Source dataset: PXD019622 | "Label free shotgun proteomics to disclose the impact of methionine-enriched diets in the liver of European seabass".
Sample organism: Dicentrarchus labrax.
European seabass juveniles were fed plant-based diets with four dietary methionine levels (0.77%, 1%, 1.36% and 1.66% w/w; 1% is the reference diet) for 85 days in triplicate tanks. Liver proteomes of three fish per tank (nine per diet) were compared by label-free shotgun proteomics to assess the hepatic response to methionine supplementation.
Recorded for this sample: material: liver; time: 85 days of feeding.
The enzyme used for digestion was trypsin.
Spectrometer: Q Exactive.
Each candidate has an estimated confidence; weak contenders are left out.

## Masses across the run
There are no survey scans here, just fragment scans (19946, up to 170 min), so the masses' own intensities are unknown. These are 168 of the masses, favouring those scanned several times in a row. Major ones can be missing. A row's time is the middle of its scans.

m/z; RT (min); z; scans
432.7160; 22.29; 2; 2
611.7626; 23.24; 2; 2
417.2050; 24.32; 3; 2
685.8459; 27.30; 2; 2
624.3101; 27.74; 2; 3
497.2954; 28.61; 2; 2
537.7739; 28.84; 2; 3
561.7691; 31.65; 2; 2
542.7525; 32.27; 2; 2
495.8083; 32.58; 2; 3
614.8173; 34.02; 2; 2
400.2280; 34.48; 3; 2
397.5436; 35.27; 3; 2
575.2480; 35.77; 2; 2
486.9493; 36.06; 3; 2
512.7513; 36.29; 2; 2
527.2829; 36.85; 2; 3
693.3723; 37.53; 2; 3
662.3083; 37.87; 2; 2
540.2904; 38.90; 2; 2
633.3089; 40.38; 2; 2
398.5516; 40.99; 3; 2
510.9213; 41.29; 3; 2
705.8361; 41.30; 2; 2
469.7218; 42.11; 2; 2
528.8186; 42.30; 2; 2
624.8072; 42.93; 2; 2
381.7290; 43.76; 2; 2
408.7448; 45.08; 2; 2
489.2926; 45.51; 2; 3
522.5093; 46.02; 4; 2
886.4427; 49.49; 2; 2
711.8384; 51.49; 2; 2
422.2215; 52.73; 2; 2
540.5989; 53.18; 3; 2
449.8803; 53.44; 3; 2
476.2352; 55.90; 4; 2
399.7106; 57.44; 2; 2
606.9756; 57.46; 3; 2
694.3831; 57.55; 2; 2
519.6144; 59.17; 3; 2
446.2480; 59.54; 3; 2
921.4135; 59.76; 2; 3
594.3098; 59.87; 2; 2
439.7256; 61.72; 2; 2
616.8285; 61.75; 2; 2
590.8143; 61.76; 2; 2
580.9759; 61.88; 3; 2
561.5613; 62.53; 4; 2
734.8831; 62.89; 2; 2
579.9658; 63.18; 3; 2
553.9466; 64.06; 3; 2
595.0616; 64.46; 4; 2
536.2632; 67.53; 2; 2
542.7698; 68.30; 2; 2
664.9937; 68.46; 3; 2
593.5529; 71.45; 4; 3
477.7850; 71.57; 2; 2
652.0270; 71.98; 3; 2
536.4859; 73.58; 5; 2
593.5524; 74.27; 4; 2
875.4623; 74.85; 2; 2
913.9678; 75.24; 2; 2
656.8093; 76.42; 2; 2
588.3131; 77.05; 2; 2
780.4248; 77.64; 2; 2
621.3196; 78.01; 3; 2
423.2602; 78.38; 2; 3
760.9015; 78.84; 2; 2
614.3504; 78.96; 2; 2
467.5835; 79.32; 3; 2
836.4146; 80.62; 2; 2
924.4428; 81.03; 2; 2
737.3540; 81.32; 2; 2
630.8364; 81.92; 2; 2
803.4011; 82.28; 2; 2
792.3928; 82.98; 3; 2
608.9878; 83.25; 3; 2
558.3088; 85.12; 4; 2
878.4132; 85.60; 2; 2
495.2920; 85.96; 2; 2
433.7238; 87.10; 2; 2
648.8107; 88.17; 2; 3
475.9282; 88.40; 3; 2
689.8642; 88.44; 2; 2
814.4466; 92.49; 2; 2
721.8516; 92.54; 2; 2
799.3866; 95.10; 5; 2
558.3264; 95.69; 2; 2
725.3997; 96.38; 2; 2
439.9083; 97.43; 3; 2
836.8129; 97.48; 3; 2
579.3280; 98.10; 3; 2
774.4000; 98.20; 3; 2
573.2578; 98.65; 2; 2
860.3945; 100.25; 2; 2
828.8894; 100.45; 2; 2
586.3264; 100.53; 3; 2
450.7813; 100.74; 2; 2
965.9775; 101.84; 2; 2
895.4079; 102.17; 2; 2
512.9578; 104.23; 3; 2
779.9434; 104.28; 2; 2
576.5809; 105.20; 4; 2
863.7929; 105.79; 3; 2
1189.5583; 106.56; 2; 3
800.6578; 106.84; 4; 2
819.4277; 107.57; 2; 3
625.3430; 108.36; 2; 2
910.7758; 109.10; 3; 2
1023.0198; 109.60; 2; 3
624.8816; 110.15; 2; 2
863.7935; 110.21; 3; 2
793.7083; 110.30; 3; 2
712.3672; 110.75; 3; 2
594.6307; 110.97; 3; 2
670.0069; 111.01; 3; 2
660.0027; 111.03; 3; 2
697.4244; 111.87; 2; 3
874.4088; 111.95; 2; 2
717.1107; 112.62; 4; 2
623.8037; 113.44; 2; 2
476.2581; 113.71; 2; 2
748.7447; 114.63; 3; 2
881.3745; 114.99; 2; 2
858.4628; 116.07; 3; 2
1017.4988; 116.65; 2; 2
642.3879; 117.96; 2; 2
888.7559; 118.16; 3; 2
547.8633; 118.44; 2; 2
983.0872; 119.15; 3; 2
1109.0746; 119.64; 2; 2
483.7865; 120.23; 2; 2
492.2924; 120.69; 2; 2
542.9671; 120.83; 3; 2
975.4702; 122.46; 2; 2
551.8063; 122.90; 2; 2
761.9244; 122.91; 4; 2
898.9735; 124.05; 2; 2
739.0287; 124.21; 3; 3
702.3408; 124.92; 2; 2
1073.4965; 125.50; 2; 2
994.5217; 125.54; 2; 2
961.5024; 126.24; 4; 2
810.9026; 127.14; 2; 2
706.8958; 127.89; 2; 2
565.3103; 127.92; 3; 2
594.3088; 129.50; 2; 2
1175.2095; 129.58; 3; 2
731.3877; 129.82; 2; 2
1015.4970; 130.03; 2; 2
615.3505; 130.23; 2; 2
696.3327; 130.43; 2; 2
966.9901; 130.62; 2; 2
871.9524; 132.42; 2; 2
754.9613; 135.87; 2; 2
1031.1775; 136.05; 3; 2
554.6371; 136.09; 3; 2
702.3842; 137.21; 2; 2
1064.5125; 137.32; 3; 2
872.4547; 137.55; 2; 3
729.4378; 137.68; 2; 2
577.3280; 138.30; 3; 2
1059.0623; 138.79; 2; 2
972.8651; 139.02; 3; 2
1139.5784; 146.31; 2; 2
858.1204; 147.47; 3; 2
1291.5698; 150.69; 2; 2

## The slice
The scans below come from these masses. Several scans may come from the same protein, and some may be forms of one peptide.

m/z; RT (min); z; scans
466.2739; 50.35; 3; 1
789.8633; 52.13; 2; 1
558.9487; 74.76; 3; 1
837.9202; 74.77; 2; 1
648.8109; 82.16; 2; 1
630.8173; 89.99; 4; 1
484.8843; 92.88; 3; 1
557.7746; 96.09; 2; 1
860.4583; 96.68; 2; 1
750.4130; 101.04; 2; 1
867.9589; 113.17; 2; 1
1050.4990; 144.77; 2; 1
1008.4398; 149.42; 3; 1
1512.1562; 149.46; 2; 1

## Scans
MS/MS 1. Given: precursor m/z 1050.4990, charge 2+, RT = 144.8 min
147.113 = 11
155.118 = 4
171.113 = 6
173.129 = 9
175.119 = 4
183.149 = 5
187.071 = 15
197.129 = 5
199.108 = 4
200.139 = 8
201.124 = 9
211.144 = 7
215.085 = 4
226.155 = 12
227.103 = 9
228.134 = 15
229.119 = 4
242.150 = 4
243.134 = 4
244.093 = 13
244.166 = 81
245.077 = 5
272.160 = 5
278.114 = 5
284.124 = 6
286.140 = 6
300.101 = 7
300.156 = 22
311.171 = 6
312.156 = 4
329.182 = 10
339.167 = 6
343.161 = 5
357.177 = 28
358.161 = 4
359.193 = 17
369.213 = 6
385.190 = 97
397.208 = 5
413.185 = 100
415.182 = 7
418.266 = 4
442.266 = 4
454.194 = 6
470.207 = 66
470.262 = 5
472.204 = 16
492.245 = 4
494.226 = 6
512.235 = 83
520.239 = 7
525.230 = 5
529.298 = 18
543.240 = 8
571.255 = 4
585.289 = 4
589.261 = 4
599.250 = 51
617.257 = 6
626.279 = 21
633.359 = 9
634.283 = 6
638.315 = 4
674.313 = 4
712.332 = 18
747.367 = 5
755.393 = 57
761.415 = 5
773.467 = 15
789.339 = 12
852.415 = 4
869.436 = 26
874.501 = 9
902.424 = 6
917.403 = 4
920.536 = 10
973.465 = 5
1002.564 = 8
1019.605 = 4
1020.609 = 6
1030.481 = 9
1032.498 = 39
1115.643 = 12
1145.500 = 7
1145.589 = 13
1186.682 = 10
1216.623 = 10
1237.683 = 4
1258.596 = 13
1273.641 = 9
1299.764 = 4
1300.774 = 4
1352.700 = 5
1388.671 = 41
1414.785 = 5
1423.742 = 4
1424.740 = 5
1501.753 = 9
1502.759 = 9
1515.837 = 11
Hits:
#1 C[+39.9949]VGIGEIDGAIYNPEGIDPK | 0.70
Fragment assignments:
y1 147.113
y2 244.166
y3 359.193
y5 529.298
y7 755.393
y8 869.436
y9 1032.498
y10 1145.589
y11 1216.623
y12 1273.641
y13 1388.671
y14 1501.753
b3 300.101
b4 413.185
b5 470.207
b6 599.250
b7 712.332
y2-H2O 226.155
y8-NH3 852.415
a2 215.085
a4 385.190
a6 571.255
int GI 171.113
int GE 187.071
int PE-CO 199.108
int ID-CO 201.124
int PE 227.103
int GIG 228.134
int ID 229.119
int GAI 242.150
int EI 243.134
int DGA 244.093
int YN 278.114
int PEG 284.124
int IDG 286.140
int IGE 300.156
int GIGE 357.177
int EID 358.161
int PEGI 397.208
int GEID 415.182
int PEGID 512.235
y14 isotope 1502.759

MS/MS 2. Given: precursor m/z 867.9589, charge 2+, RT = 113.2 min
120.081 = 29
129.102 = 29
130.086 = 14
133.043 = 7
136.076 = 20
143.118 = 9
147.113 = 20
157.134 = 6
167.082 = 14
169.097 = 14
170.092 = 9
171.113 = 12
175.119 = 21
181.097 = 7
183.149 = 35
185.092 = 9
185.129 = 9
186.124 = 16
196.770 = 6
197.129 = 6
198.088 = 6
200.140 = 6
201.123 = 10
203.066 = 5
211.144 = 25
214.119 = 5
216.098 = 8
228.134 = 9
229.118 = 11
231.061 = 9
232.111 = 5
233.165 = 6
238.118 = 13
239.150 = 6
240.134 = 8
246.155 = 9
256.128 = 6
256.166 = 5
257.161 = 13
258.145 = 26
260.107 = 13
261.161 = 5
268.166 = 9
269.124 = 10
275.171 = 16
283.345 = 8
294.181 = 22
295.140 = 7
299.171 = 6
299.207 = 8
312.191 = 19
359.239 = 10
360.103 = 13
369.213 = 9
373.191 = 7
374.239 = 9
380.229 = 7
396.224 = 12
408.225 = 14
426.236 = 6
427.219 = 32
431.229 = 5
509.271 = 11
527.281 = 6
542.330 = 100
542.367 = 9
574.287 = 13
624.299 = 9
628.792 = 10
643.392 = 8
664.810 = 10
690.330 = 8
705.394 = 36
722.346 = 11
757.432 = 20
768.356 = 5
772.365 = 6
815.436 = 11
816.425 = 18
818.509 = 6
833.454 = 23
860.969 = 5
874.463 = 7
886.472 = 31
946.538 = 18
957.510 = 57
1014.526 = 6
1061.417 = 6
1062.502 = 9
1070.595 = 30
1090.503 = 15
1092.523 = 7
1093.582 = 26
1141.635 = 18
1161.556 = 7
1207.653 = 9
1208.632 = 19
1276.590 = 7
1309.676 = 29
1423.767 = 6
Hits:
#1 GGTPLTDFIQYPAVQK | 0.99
Fragment assignments:
y1 147.113
y2 275.171
y3 374.239
y5 542.330
y6 705.394
y7 833.454
y8 946.538
y10 1208.632
y11 1309.676
b3 216.098
b5 426.236
b6 527.281
y1-H2O 129.102
y1-NH3 130.086
y2-H2O 257.161
y2-NH3 258.145
y7-NH3 816.425
b3-H2O 198.088
b4-H2O 295.140
b5-H2O 408.225
b6-H2O 509.271
b7-H2O 624.299
int GTP-H2O 238.118
int GTP 256.128
int PAV 268.166
int TPL-H2O 294.181
int AVQ 299.171
int TPL 312.191
int GTPL 369.213
int PAVQ 396.224
int PLTD 427.219
int YPAV 431.229
int PLTDF 574.287
imm F 120.081
imm Y 136.076

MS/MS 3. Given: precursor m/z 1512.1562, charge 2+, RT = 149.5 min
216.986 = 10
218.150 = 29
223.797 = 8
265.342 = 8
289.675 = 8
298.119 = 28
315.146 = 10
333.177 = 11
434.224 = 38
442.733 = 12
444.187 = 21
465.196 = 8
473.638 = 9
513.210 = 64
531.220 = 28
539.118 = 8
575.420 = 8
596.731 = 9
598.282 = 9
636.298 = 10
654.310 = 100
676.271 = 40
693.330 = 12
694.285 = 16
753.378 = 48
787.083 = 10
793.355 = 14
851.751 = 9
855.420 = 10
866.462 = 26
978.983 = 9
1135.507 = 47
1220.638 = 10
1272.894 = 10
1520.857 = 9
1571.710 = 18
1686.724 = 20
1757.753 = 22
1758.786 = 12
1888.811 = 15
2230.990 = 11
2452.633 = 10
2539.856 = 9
Hits:
#1 [+42.0106]-SWQSYVDNLMADGSC[+57.0215]QDSAIVGYTDAK | 0.99
Fragment assignments:
y2 218.150
y3 333.177
y4 434.224
y6 654.310
y7 753.378
y8 866.462
y15 1571.710
y16 1686.724
y17 1757.753
y18 1888.811
b3 444.187
b4 531.220
b5 694.285
b6 793.355
b9 1135.507
y6-H2O 636.298
b2-H2O 298.119
b4-H2O 513.210
b5-H2O 676.271
int WQ 315.146
int SYVD 465.196

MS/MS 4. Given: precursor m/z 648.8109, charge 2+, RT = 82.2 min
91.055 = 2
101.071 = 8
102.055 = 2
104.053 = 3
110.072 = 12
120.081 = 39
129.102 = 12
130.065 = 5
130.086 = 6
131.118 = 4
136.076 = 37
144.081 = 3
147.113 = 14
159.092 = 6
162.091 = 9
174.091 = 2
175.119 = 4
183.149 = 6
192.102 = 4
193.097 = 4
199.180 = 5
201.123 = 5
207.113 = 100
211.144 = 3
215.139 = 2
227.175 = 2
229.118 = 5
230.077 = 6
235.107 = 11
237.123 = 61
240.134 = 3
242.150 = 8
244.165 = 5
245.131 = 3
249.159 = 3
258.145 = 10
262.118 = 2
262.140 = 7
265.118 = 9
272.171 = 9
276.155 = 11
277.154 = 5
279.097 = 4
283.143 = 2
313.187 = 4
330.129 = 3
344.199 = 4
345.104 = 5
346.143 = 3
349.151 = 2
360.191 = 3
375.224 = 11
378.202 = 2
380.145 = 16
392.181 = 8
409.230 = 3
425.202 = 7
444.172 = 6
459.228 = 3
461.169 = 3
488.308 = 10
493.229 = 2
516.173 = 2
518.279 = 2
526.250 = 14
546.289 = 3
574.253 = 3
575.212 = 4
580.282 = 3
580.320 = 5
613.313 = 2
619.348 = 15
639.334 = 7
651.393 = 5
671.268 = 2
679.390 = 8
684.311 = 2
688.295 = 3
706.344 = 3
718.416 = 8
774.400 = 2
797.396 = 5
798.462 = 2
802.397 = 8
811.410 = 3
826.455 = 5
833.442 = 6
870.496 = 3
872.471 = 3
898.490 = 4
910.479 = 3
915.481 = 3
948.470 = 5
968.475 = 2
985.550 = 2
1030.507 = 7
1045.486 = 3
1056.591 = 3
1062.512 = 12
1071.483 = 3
Hits:
#1 SFNDDVMLVEK | 0.99
Fragment assignments:
y1 147.113
y2 276.155
y3 375.224
y4 488.308
y5 619.348
y6 718.416
y7 833.442
y8 948.470
y9 1062.512
b2 235.107
b3 349.151
y1-H2O 129.102
y1-NH3 130.086
y2-H2O 258.145
y9-NH3 1045.486
a2 207.113
int DDV 330.129
int VML 344.199
int NDD 345.104
int DVM 346.143
int NDDV 444.172
int DVML 459.228
int DDVM 461.169
imm E 102.055
imm M 104.053
imm F 120.081

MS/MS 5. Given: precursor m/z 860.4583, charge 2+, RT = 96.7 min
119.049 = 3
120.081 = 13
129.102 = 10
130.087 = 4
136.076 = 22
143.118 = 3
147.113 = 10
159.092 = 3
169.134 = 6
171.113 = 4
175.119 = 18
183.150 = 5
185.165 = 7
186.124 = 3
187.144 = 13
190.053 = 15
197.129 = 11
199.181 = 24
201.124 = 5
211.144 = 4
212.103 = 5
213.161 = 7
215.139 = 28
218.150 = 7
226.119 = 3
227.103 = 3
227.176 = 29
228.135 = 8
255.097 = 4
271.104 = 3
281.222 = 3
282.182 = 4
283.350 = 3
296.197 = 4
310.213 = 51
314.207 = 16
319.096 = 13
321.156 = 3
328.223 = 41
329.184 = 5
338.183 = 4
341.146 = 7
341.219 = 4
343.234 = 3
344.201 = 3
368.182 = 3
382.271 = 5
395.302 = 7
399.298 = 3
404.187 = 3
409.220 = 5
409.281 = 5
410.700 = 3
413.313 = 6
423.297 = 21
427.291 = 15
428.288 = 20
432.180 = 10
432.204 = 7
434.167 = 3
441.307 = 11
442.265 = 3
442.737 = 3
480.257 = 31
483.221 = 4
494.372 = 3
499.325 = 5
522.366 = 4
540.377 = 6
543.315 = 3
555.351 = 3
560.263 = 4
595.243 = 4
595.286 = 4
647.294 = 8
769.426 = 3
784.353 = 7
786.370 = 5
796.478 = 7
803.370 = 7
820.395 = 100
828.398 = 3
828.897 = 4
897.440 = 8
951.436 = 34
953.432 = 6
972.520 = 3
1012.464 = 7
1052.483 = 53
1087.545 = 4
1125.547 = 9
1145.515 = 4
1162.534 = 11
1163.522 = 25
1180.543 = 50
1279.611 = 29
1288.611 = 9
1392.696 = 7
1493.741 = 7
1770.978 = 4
Hits:
#1 ILTLVQTMPQDAAYR | 0.99
Fragment assignments:
y1 175.119
y2 338.183
y3 409.220
y4 480.257
y5 595.286
y7 820.395
y7++ 410.700
y8 951.436
y9 1052.483
y10 1180.543
y11 1279.611
y12 1392.696
y13 1493.741
b2 227.176
b3 328.223
b4 441.307
b5 540.377
y2-NH3 321.156
y7-NH3 803.370
y10-H2O 1162.534
y10-NH3 1163.522
b3-H2O 310.213
b4-H2O 423.297
b5-H2O 522.366
a2 199.181
a4 413.313
int LV-CO 185.165
int LT-CO 187.144
int LT-H2O 197.129
int LV 213.161
int LT 215.139
int PQ 226.119
int VQ 228.135
int TLV-H2O 296.197
int TLV 314.207
int VQT 329.184
int PQD 341.146
int LVQ 341.219
int LTLV 427.291
int TLVQ 442.265
int PQDAA 483.221
imm Y 136.076

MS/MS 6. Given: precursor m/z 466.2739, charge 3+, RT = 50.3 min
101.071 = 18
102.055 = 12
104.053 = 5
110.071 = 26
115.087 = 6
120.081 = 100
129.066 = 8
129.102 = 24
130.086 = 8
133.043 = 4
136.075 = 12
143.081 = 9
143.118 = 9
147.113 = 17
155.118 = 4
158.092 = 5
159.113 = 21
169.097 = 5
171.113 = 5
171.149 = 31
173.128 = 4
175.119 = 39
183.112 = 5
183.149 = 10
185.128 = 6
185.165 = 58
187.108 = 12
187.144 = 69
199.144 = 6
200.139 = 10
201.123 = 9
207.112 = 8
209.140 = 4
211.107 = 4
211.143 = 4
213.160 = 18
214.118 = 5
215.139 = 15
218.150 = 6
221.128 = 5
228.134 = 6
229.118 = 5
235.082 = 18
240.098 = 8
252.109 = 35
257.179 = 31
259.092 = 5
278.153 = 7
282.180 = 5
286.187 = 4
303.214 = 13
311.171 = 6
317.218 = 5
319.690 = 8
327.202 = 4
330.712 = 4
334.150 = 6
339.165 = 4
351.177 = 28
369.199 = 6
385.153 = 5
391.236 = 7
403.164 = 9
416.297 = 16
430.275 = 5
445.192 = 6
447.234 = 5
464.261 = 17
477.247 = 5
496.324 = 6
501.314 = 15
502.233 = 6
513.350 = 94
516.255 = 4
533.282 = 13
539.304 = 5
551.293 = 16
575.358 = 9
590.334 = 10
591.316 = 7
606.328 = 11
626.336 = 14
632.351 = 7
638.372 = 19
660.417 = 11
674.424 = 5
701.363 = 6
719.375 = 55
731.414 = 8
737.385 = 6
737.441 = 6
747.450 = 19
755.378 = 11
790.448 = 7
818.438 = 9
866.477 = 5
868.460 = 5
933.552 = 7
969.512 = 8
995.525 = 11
Hits:
#1 NHVLSVSFPIKR | 0.99
Fragment assignments:
y1 175.119
y2 303.214
y3 416.297
y4 513.350
y4++ 257.179
y5 660.417
y5++ 330.712
y6 747.450
y8 933.552
b2 252.109
b3 351.177
b4 464.261
b5 551.293
b7++ 369.199
y1-NH3 158.092
y2-NH3 286.187
y3-NH3++ 200.139
y4-NH3 496.324
b2-NH3 235.082
b3-NH3 334.150
b4-NH3 447.234
b5-H2O 533.282
b6-H2O 632.351
int SV-CO 159.113
int SV-H2O 169.097
int LS-CO 173.128
int LS-H2O 183.112
int PI-CO 183.149
int VL-CO 185.165
int SV 187.108
int LS 201.123
int PI 211.143
int VL 213.160
imm H 110.071
imm F 120.081

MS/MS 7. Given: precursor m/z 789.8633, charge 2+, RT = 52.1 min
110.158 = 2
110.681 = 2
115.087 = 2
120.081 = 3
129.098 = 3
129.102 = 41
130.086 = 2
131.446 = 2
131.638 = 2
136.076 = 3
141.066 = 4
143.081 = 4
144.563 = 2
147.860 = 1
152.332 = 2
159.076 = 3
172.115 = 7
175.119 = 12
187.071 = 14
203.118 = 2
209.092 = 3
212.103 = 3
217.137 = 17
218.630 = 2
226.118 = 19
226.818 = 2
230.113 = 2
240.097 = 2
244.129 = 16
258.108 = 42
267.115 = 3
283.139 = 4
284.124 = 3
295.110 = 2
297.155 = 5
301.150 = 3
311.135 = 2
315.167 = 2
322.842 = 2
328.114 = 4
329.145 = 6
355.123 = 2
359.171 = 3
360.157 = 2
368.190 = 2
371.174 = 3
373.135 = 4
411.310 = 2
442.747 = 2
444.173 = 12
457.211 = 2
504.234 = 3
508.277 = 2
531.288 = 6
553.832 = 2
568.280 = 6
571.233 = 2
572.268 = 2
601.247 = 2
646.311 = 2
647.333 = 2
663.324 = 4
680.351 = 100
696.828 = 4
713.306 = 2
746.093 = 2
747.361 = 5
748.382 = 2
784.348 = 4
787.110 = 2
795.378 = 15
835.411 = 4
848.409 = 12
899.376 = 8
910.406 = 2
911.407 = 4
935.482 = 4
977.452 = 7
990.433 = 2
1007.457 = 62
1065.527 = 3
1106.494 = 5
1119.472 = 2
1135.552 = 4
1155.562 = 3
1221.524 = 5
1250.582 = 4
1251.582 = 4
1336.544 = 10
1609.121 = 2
Hits:
#1 ADAADKPDDPNFFR | 0.99
Fragment assignments:
y1 175.119
y5 680.351
y6 795.378
y7 910.406
y8 1007.457
y8++ 504.234
y9 1135.552
y9++ 568.280
y10 1250.582
y12++ 696.828
b2 187.071
b3 258.108
b4 329.145
b5 444.173
b6 572.268
b8 784.348
b9 899.376
y5-NH3 663.324
y8-NH3 990.433
b3-H2O 240.097
b4-H2O 311.135
a2 159.076
a3 230.113
a4 301.150
int AA-CO 115.087
int AA 143.081
int PN 212.103
int DK 244.129
int ADK 315.167
int PDD 328.114
int PNF 359.171
int DAAD 373.135
imm F 120.081
y10 isotope 1251.582

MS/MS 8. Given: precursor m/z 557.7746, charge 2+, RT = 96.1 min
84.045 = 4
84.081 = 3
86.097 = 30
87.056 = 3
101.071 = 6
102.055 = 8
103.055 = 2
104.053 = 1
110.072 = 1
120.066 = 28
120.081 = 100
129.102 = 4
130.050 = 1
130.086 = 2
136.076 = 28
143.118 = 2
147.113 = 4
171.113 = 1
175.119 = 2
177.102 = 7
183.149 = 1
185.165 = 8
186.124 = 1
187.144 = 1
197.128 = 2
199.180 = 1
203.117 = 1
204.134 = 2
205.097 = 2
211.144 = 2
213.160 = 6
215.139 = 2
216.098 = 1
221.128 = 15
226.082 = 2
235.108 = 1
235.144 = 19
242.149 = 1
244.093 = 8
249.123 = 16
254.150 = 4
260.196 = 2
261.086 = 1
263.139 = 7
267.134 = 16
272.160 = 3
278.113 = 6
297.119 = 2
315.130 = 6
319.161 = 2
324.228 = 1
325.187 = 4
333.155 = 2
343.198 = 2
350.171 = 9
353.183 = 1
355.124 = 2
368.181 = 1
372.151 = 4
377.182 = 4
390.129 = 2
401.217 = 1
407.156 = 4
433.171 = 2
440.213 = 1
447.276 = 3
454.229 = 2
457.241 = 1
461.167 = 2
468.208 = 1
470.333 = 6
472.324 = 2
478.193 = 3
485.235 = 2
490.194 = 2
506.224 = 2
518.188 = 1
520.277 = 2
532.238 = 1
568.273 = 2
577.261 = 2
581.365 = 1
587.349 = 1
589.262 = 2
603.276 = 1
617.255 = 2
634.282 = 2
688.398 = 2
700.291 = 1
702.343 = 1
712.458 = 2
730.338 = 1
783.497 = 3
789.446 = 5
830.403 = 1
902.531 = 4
Hits:
#1 VYNEAGLTFT | 0.99
Fragment assignments:
y1 120.066
y2 267.134
y3 368.181
b2 263.139
b3 377.182
b4 506.224
b5 577.261
b6 634.282
y1-H2O 102.055
y2-H2O 249.123
y3-H2O 350.171
y5-H2O 520.277
b6-NH3 617.255
b7-NH3 730.338
b8-H2O 830.403
a2 235.144
int GL-CO 143.118
int GL 171.113
int LT-CO 187.144
int LT-H2O 197.128
int LT 215.139
int NE-CO 216.098
int NE-H2O 226.082
int AGL 242.149
int NE 244.093
int GLT-H2O 254.150
int GLT 272.160
int YN 278.113
int NEA-H2O 297.119
int NEA 315.130
int AGLT 343.198
int NEAG 372.151
int YNE 407.156
int YNEA 478.193
imm E-H2O 84.045
imm L/I 86.097
imm N 87.056
imm F 120.081
imm Y 136.076
Probable co-eluting peptide: VLITTDLLAR [z=2] - y1 175.119, b2 213.160, y4 472.324, y5 587.349, y6 688.398, y7 789.446, y8 902.531

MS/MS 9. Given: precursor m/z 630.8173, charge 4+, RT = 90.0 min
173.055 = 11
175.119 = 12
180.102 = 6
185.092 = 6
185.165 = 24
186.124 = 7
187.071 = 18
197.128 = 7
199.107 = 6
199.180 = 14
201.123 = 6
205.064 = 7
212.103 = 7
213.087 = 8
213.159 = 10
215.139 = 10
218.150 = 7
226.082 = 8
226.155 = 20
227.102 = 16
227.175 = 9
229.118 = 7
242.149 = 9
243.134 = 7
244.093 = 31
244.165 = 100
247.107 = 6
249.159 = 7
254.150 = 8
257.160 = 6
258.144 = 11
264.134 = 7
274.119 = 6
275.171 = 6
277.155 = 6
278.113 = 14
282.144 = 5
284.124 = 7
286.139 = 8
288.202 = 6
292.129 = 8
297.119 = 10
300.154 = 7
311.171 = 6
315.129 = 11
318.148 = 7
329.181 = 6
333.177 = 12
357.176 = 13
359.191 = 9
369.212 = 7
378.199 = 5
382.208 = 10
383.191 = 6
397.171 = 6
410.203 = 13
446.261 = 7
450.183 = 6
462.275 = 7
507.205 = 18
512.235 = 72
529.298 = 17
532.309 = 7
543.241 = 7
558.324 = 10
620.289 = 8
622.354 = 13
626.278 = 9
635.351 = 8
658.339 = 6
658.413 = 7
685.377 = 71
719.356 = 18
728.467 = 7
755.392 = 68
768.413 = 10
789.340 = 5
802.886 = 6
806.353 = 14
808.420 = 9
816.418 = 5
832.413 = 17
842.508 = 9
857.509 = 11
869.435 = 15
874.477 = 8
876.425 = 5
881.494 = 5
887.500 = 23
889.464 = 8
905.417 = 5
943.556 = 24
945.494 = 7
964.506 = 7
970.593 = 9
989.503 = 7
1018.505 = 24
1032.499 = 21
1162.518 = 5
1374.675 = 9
Hits:
#1 FGAKC[+57.0215]VGIGEIDGAIYNPEGIDPK | 0.90
Fragment assignments:
y2 244.165
y3 359.191
y3++ 180.102
y5 529.298
y6 658.339
y7 755.392
y7++ 378.199
y8 869.435
y9 1032.499
y2-H2O 226.155
b5-NH3++ 274.119
int GAI 242.149
int DGA 244.093
int GAK 257.160
int IGE-H2O 282.144
int PEG 284.124
int IDG 286.139
int IGE 300.154
int GIGE 357.176
int GIDP 383.191
int PEGID 512.235

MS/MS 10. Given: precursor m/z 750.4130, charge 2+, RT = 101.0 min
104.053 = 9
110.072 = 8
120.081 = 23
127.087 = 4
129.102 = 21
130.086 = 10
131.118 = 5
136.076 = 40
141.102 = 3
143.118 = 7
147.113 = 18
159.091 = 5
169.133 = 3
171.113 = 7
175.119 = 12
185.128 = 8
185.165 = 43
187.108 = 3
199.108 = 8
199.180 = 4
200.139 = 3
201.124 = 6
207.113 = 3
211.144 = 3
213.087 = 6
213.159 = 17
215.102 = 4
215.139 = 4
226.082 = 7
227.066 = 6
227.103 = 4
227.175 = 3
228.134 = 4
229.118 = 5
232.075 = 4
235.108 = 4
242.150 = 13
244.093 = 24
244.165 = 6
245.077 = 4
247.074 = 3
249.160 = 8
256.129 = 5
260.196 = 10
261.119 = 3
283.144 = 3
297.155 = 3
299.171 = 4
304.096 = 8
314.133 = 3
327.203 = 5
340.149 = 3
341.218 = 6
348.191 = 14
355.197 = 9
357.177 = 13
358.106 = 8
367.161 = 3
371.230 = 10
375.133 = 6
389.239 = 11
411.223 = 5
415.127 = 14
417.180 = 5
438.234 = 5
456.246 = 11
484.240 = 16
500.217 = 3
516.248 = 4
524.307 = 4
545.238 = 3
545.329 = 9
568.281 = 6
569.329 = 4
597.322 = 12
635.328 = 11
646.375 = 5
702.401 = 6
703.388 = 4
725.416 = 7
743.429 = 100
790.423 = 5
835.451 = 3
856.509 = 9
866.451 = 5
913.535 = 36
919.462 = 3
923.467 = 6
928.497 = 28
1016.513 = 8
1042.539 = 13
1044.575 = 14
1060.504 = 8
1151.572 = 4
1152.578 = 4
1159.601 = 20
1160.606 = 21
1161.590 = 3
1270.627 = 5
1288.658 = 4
Hits:
#1 VLQDMGLPTGVELK | 0.99
Fragment assignments:
y1 147.113
y2 260.196
y3 389.239
y5 545.329
y6 646.375
y7 743.429
y8 856.509
y9 913.535
y10 1044.575
y11 1159.601
b2 213.159
b3 341.218
b4 456.246
y1-H2O 129.102
y1-NH3 130.086
y3-H2O 371.230
y7-H2O 725.416
y12-NH3 1270.627
y12-H2O++ 635.328
b4-H2O 438.234
a2 185.165
int PTG 256.129
int DMG 304.096
int PTGV 355.197
int LQD 357.177
int QDM 375.133
int DMGL 417.180
int PTGVE 484.240
int PTGVEL 597.322
imm M 104.053
y11 isotope 1160.606

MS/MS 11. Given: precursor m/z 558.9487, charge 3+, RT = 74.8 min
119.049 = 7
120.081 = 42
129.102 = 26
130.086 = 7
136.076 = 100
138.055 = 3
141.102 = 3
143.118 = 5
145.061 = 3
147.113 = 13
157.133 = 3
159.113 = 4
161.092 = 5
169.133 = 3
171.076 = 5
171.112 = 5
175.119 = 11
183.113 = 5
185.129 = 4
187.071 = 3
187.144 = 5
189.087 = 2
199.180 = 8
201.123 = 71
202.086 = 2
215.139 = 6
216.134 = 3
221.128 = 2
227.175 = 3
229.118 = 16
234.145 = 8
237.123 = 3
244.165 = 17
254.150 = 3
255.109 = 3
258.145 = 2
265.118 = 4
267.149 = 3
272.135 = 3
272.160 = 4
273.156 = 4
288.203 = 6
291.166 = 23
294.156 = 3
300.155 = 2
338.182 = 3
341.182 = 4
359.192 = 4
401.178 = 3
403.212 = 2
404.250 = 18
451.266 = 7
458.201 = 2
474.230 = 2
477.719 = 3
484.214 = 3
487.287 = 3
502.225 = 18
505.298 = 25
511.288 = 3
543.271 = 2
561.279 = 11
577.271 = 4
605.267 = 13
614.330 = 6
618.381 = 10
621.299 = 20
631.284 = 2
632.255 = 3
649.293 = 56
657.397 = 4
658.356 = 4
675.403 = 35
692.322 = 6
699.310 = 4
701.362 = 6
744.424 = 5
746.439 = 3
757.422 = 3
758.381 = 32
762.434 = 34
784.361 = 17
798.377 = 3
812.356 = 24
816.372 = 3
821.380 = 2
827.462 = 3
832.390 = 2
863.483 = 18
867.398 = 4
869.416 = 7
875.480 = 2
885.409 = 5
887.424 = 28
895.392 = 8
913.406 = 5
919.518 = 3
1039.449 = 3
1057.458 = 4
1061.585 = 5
Hits:
#1 DRETFYTSGLTLGSK | 0.99
Fragment assignments:
y1 147.113
y2 234.145
y3 291.166
y4 404.250
y5 505.298
y6 618.381
y7 675.403
y8 762.434
y9 863.483
b2 272.135
b3 401.178
b4 502.225
b5 649.293
b6 812.356
b7 913.406
b9 1057.458
y1-H2O 129.102
y1-NH3 130.086
y2-H2O 216.134
y3-H2O 273.156
y5-H2O 487.287
y7-H2O 657.397
y8-H2O 744.424
b2-NH3 255.109
b4-H2O 484.214
b5-H2O 631.284
b7-H2O 895.392
b9-H2O 1039.449
a4 474.230
a5 621.299
a6 784.361
a7 885.409
int GL-CO 143.118
int SG 145.061
int TS-CO 161.092
int TS-H2O 171.076
int GL 171.112
int LT-CO 187.144
int TS 189.087
int LT 215.139
int YT-CO 237.123
int GLT-H2O 254.150
int SGL 258.145
int YT 265.118
int GLT 272.160
int TSGL 359.192
imm F 120.081
imm Y 136.076

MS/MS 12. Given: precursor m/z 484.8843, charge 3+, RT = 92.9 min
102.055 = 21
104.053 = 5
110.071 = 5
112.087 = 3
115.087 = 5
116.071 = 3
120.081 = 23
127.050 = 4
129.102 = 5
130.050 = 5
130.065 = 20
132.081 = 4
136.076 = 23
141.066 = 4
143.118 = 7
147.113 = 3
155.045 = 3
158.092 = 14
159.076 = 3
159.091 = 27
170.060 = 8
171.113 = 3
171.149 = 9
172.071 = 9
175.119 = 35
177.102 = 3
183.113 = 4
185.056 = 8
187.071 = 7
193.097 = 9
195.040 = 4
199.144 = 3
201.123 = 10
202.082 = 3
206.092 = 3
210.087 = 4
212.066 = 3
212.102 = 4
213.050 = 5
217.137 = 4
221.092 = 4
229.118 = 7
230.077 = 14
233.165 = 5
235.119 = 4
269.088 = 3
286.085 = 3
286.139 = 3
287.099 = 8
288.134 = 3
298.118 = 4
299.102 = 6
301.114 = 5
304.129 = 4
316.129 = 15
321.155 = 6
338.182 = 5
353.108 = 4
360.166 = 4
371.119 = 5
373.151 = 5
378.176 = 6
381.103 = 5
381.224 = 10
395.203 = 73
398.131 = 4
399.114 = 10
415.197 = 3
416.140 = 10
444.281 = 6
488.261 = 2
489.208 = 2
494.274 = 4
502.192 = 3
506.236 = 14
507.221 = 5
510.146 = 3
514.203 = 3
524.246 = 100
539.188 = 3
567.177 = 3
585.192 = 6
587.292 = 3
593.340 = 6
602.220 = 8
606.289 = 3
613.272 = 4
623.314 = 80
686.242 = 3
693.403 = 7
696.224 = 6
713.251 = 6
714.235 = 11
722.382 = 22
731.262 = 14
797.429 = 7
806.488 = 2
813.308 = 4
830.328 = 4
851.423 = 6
Hits:
#1 DNGEWEVVEGYR | 0.99
Fragment assignments:
y1 175.119
y2 338.182
y3 395.203
y4 524.246
y5 623.314
y6 722.382
y7 851.423
b2 230.077
b3 287.099
b4 416.140
b5 602.220
b6 731.262
b7 830.328
y1-NH3 158.092
y2-NH3 321.155
y3-NH3 378.176
y4-H2O 506.236
y4-NH3 507.221
y5-NH3 606.289
b2-H2O 212.066
b2-NH3 213.050
b3-H2O 269.088
b4-H2O 398.131
b4-NH3 399.114
b5-NH3 585.192
b6-H2O 713.251
b6-NH3 714.235
b7-NH3 813.308
a2 202.082
int GE-CO 159.076
int VV-CO 171.149
int NG 172.071
int GE 187.071
int GY-CO 193.097
int VV 199.144
int EV-CO 201.123
int GY 221.092
int EV 229.118
int VEG 286.139
int EW-CO 288.134
int EW-H2O 298.118
int NGE 301.114
int EW 316.129
int GEW 373.151
int WEV 415.197
int GEWE 502.192
imm E 102.055
imm R-NH3 112.087
imm Y 136.076
imm W 159.091

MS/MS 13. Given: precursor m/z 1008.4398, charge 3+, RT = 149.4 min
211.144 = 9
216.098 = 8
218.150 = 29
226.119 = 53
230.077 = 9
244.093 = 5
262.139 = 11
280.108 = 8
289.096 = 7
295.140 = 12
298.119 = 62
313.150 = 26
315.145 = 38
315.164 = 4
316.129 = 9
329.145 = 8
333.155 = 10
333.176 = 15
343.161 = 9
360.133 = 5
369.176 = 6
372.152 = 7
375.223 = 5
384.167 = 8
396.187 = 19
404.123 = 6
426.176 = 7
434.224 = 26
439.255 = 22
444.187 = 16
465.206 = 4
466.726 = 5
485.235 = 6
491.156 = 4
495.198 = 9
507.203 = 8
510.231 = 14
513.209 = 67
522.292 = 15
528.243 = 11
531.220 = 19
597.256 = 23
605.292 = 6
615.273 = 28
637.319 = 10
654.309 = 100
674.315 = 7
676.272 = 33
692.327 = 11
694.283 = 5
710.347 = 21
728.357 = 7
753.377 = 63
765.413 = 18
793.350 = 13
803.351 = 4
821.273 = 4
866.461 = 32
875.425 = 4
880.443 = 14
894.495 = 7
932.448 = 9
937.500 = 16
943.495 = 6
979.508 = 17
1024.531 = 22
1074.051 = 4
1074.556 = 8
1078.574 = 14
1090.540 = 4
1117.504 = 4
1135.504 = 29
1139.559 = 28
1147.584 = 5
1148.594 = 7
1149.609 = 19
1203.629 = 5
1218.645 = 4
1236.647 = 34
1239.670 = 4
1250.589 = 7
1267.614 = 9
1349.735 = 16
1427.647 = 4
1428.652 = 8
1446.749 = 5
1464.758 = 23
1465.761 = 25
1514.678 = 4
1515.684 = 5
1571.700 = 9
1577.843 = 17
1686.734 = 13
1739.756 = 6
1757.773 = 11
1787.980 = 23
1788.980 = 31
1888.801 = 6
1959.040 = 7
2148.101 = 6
The same neutral mass as scan 3, in a different charge state and at about the same time. Recurring here: that scan's y4, y6, y7, y8, y15, y16, y17 and y18.
Hits:
#1 [+42.0106]-SWQSYVDNLMADGSC[+57.0215]QDSAIVGYTDAK | 0.99
Fragment assignments:
y2 218.150
y3 333.176
y4 434.224
y6 654.309
y7 753.377
y8 866.461
y9 937.500
y10 1024.531
y11 1139.559
y12 1267.614
y13 1427.647
y14 1514.678
y15 1571.700
y16 1686.734
y17 1757.773
y18 1888.801
b2 316.129
b3 444.187
b4 531.220
b5 694.283
b6 793.350
b9 1135.504
y3-H2O 315.164
y12-NH3 1250.589
y17-H2O 1739.756
b2-H2O 298.119
b3-H2O 426.176
b4-H2O 513.209
b5-H2O 676.272
b9-H2O 1117.504
int QS 216.098
int DN 230.077
int QD 244.093
int C[+57.0215]Q 289.096
int WQ 315.145
int VDN 329.145
int DNL 343.161
int C[+57.0215]QD 404.123
int SC[+57.0215]QD 491.156
y14 isotope 1515.684

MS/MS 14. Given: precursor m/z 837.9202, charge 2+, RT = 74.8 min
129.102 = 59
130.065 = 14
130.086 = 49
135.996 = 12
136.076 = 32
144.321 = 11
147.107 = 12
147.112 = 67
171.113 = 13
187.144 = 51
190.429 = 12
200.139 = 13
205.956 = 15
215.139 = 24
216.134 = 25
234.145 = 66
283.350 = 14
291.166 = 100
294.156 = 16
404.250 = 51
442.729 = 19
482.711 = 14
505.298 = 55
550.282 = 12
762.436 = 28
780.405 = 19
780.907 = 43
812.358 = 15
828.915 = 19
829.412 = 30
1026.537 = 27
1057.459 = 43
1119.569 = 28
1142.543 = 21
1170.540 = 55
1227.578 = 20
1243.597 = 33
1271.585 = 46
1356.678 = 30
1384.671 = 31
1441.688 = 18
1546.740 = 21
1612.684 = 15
The same neutral mass as scan 11, in a different charge state and at about the same time. Recurring here: that scan's b6, b9, y1, y2, y3, y4, y5 and y8.
Hits:
#1 DRETFYTSGLTLGSK | 0.99
Fragment assignments:
y1 147.112
y2 234.145
y3 291.166
y4 404.250
y5 505.298
y8 762.436
y10 1026.537
y14++ 780.405
b6 812.358
b9 1057.459
b10 1170.540
b11 1271.585
b12 1384.671
b13 1441.688
y1-H2O 129.102
y1-NH3 130.086
y2-H2O 216.134
a10 1142.543
a11 1243.597
a12 1356.678
p-H2O++ 828.915
p-NH3++ 829.412
int GL 171.113
int LT-CO 187.144
int LT 215.139
imm Y 136.076

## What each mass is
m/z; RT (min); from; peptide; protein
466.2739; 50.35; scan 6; NHVLSVSFPIKR; glud1b
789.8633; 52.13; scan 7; ADAADKPDDPNFFR; glud1b
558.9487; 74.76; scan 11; DRETFYTSGLTLGSK; Profilin (A0A8P4GBD8)
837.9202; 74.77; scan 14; DRETFYTSGLTLGSK; Profilin (A0A8P4GBD8)
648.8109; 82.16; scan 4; SFNDDVMLVEK; mccc1
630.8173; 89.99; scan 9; FGAKC[+57.0215]VGIGEIDGAIYNPEGIDPK; glud1b
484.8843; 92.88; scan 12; DNGEWEVVEGYR; glud1b
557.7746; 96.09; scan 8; VYNEAGLTFT; glud1b
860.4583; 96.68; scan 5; ILTLVQTMPQDAAYR; NADH dehydrogenase [ubiquinone] 1 alpha subcomplex subunit 5 (A0A8C4GMK3)
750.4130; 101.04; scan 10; VLQDMGLPTGVELK; ilf3b
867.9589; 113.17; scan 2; GGTPLTDFIQYPAVQK; Ig-like domain-containing protein (A0A8C4IS96)
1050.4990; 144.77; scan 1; C[+39.9949]VGIGEIDGAIYNPEGIDPK (uncertain); glud1b, if the peptide is right
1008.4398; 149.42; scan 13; [+42.0106]-SWQSYVDNLMADGSC[+57.0215]QDSAIVGYTDAK; Profilin (A0A8P4GBD8)
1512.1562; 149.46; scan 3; [+42.0106]-SWQSYVDNLMADGSC[+57.0215]QDSAIVGYTDAK; Profilin (A0A8P4GBD8)

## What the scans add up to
- Scans 3, 11, 13 and 14: 2 peptides of Profilin (LOC127364445, A0A8P4GBD8). These scans cover residues 2-28 and 54-68 of its 139 residues.
- Scans 6, 7, 8, 9 and 12: 5 peptides of glutamate dehydrogenase [NAD(P)(+)] (glud1b, A0A8C4IDJ8). These scans cover residues 39-52, 97-120, 307-330 and 533-542 of its 542 residues. Scan 1 may belong here too.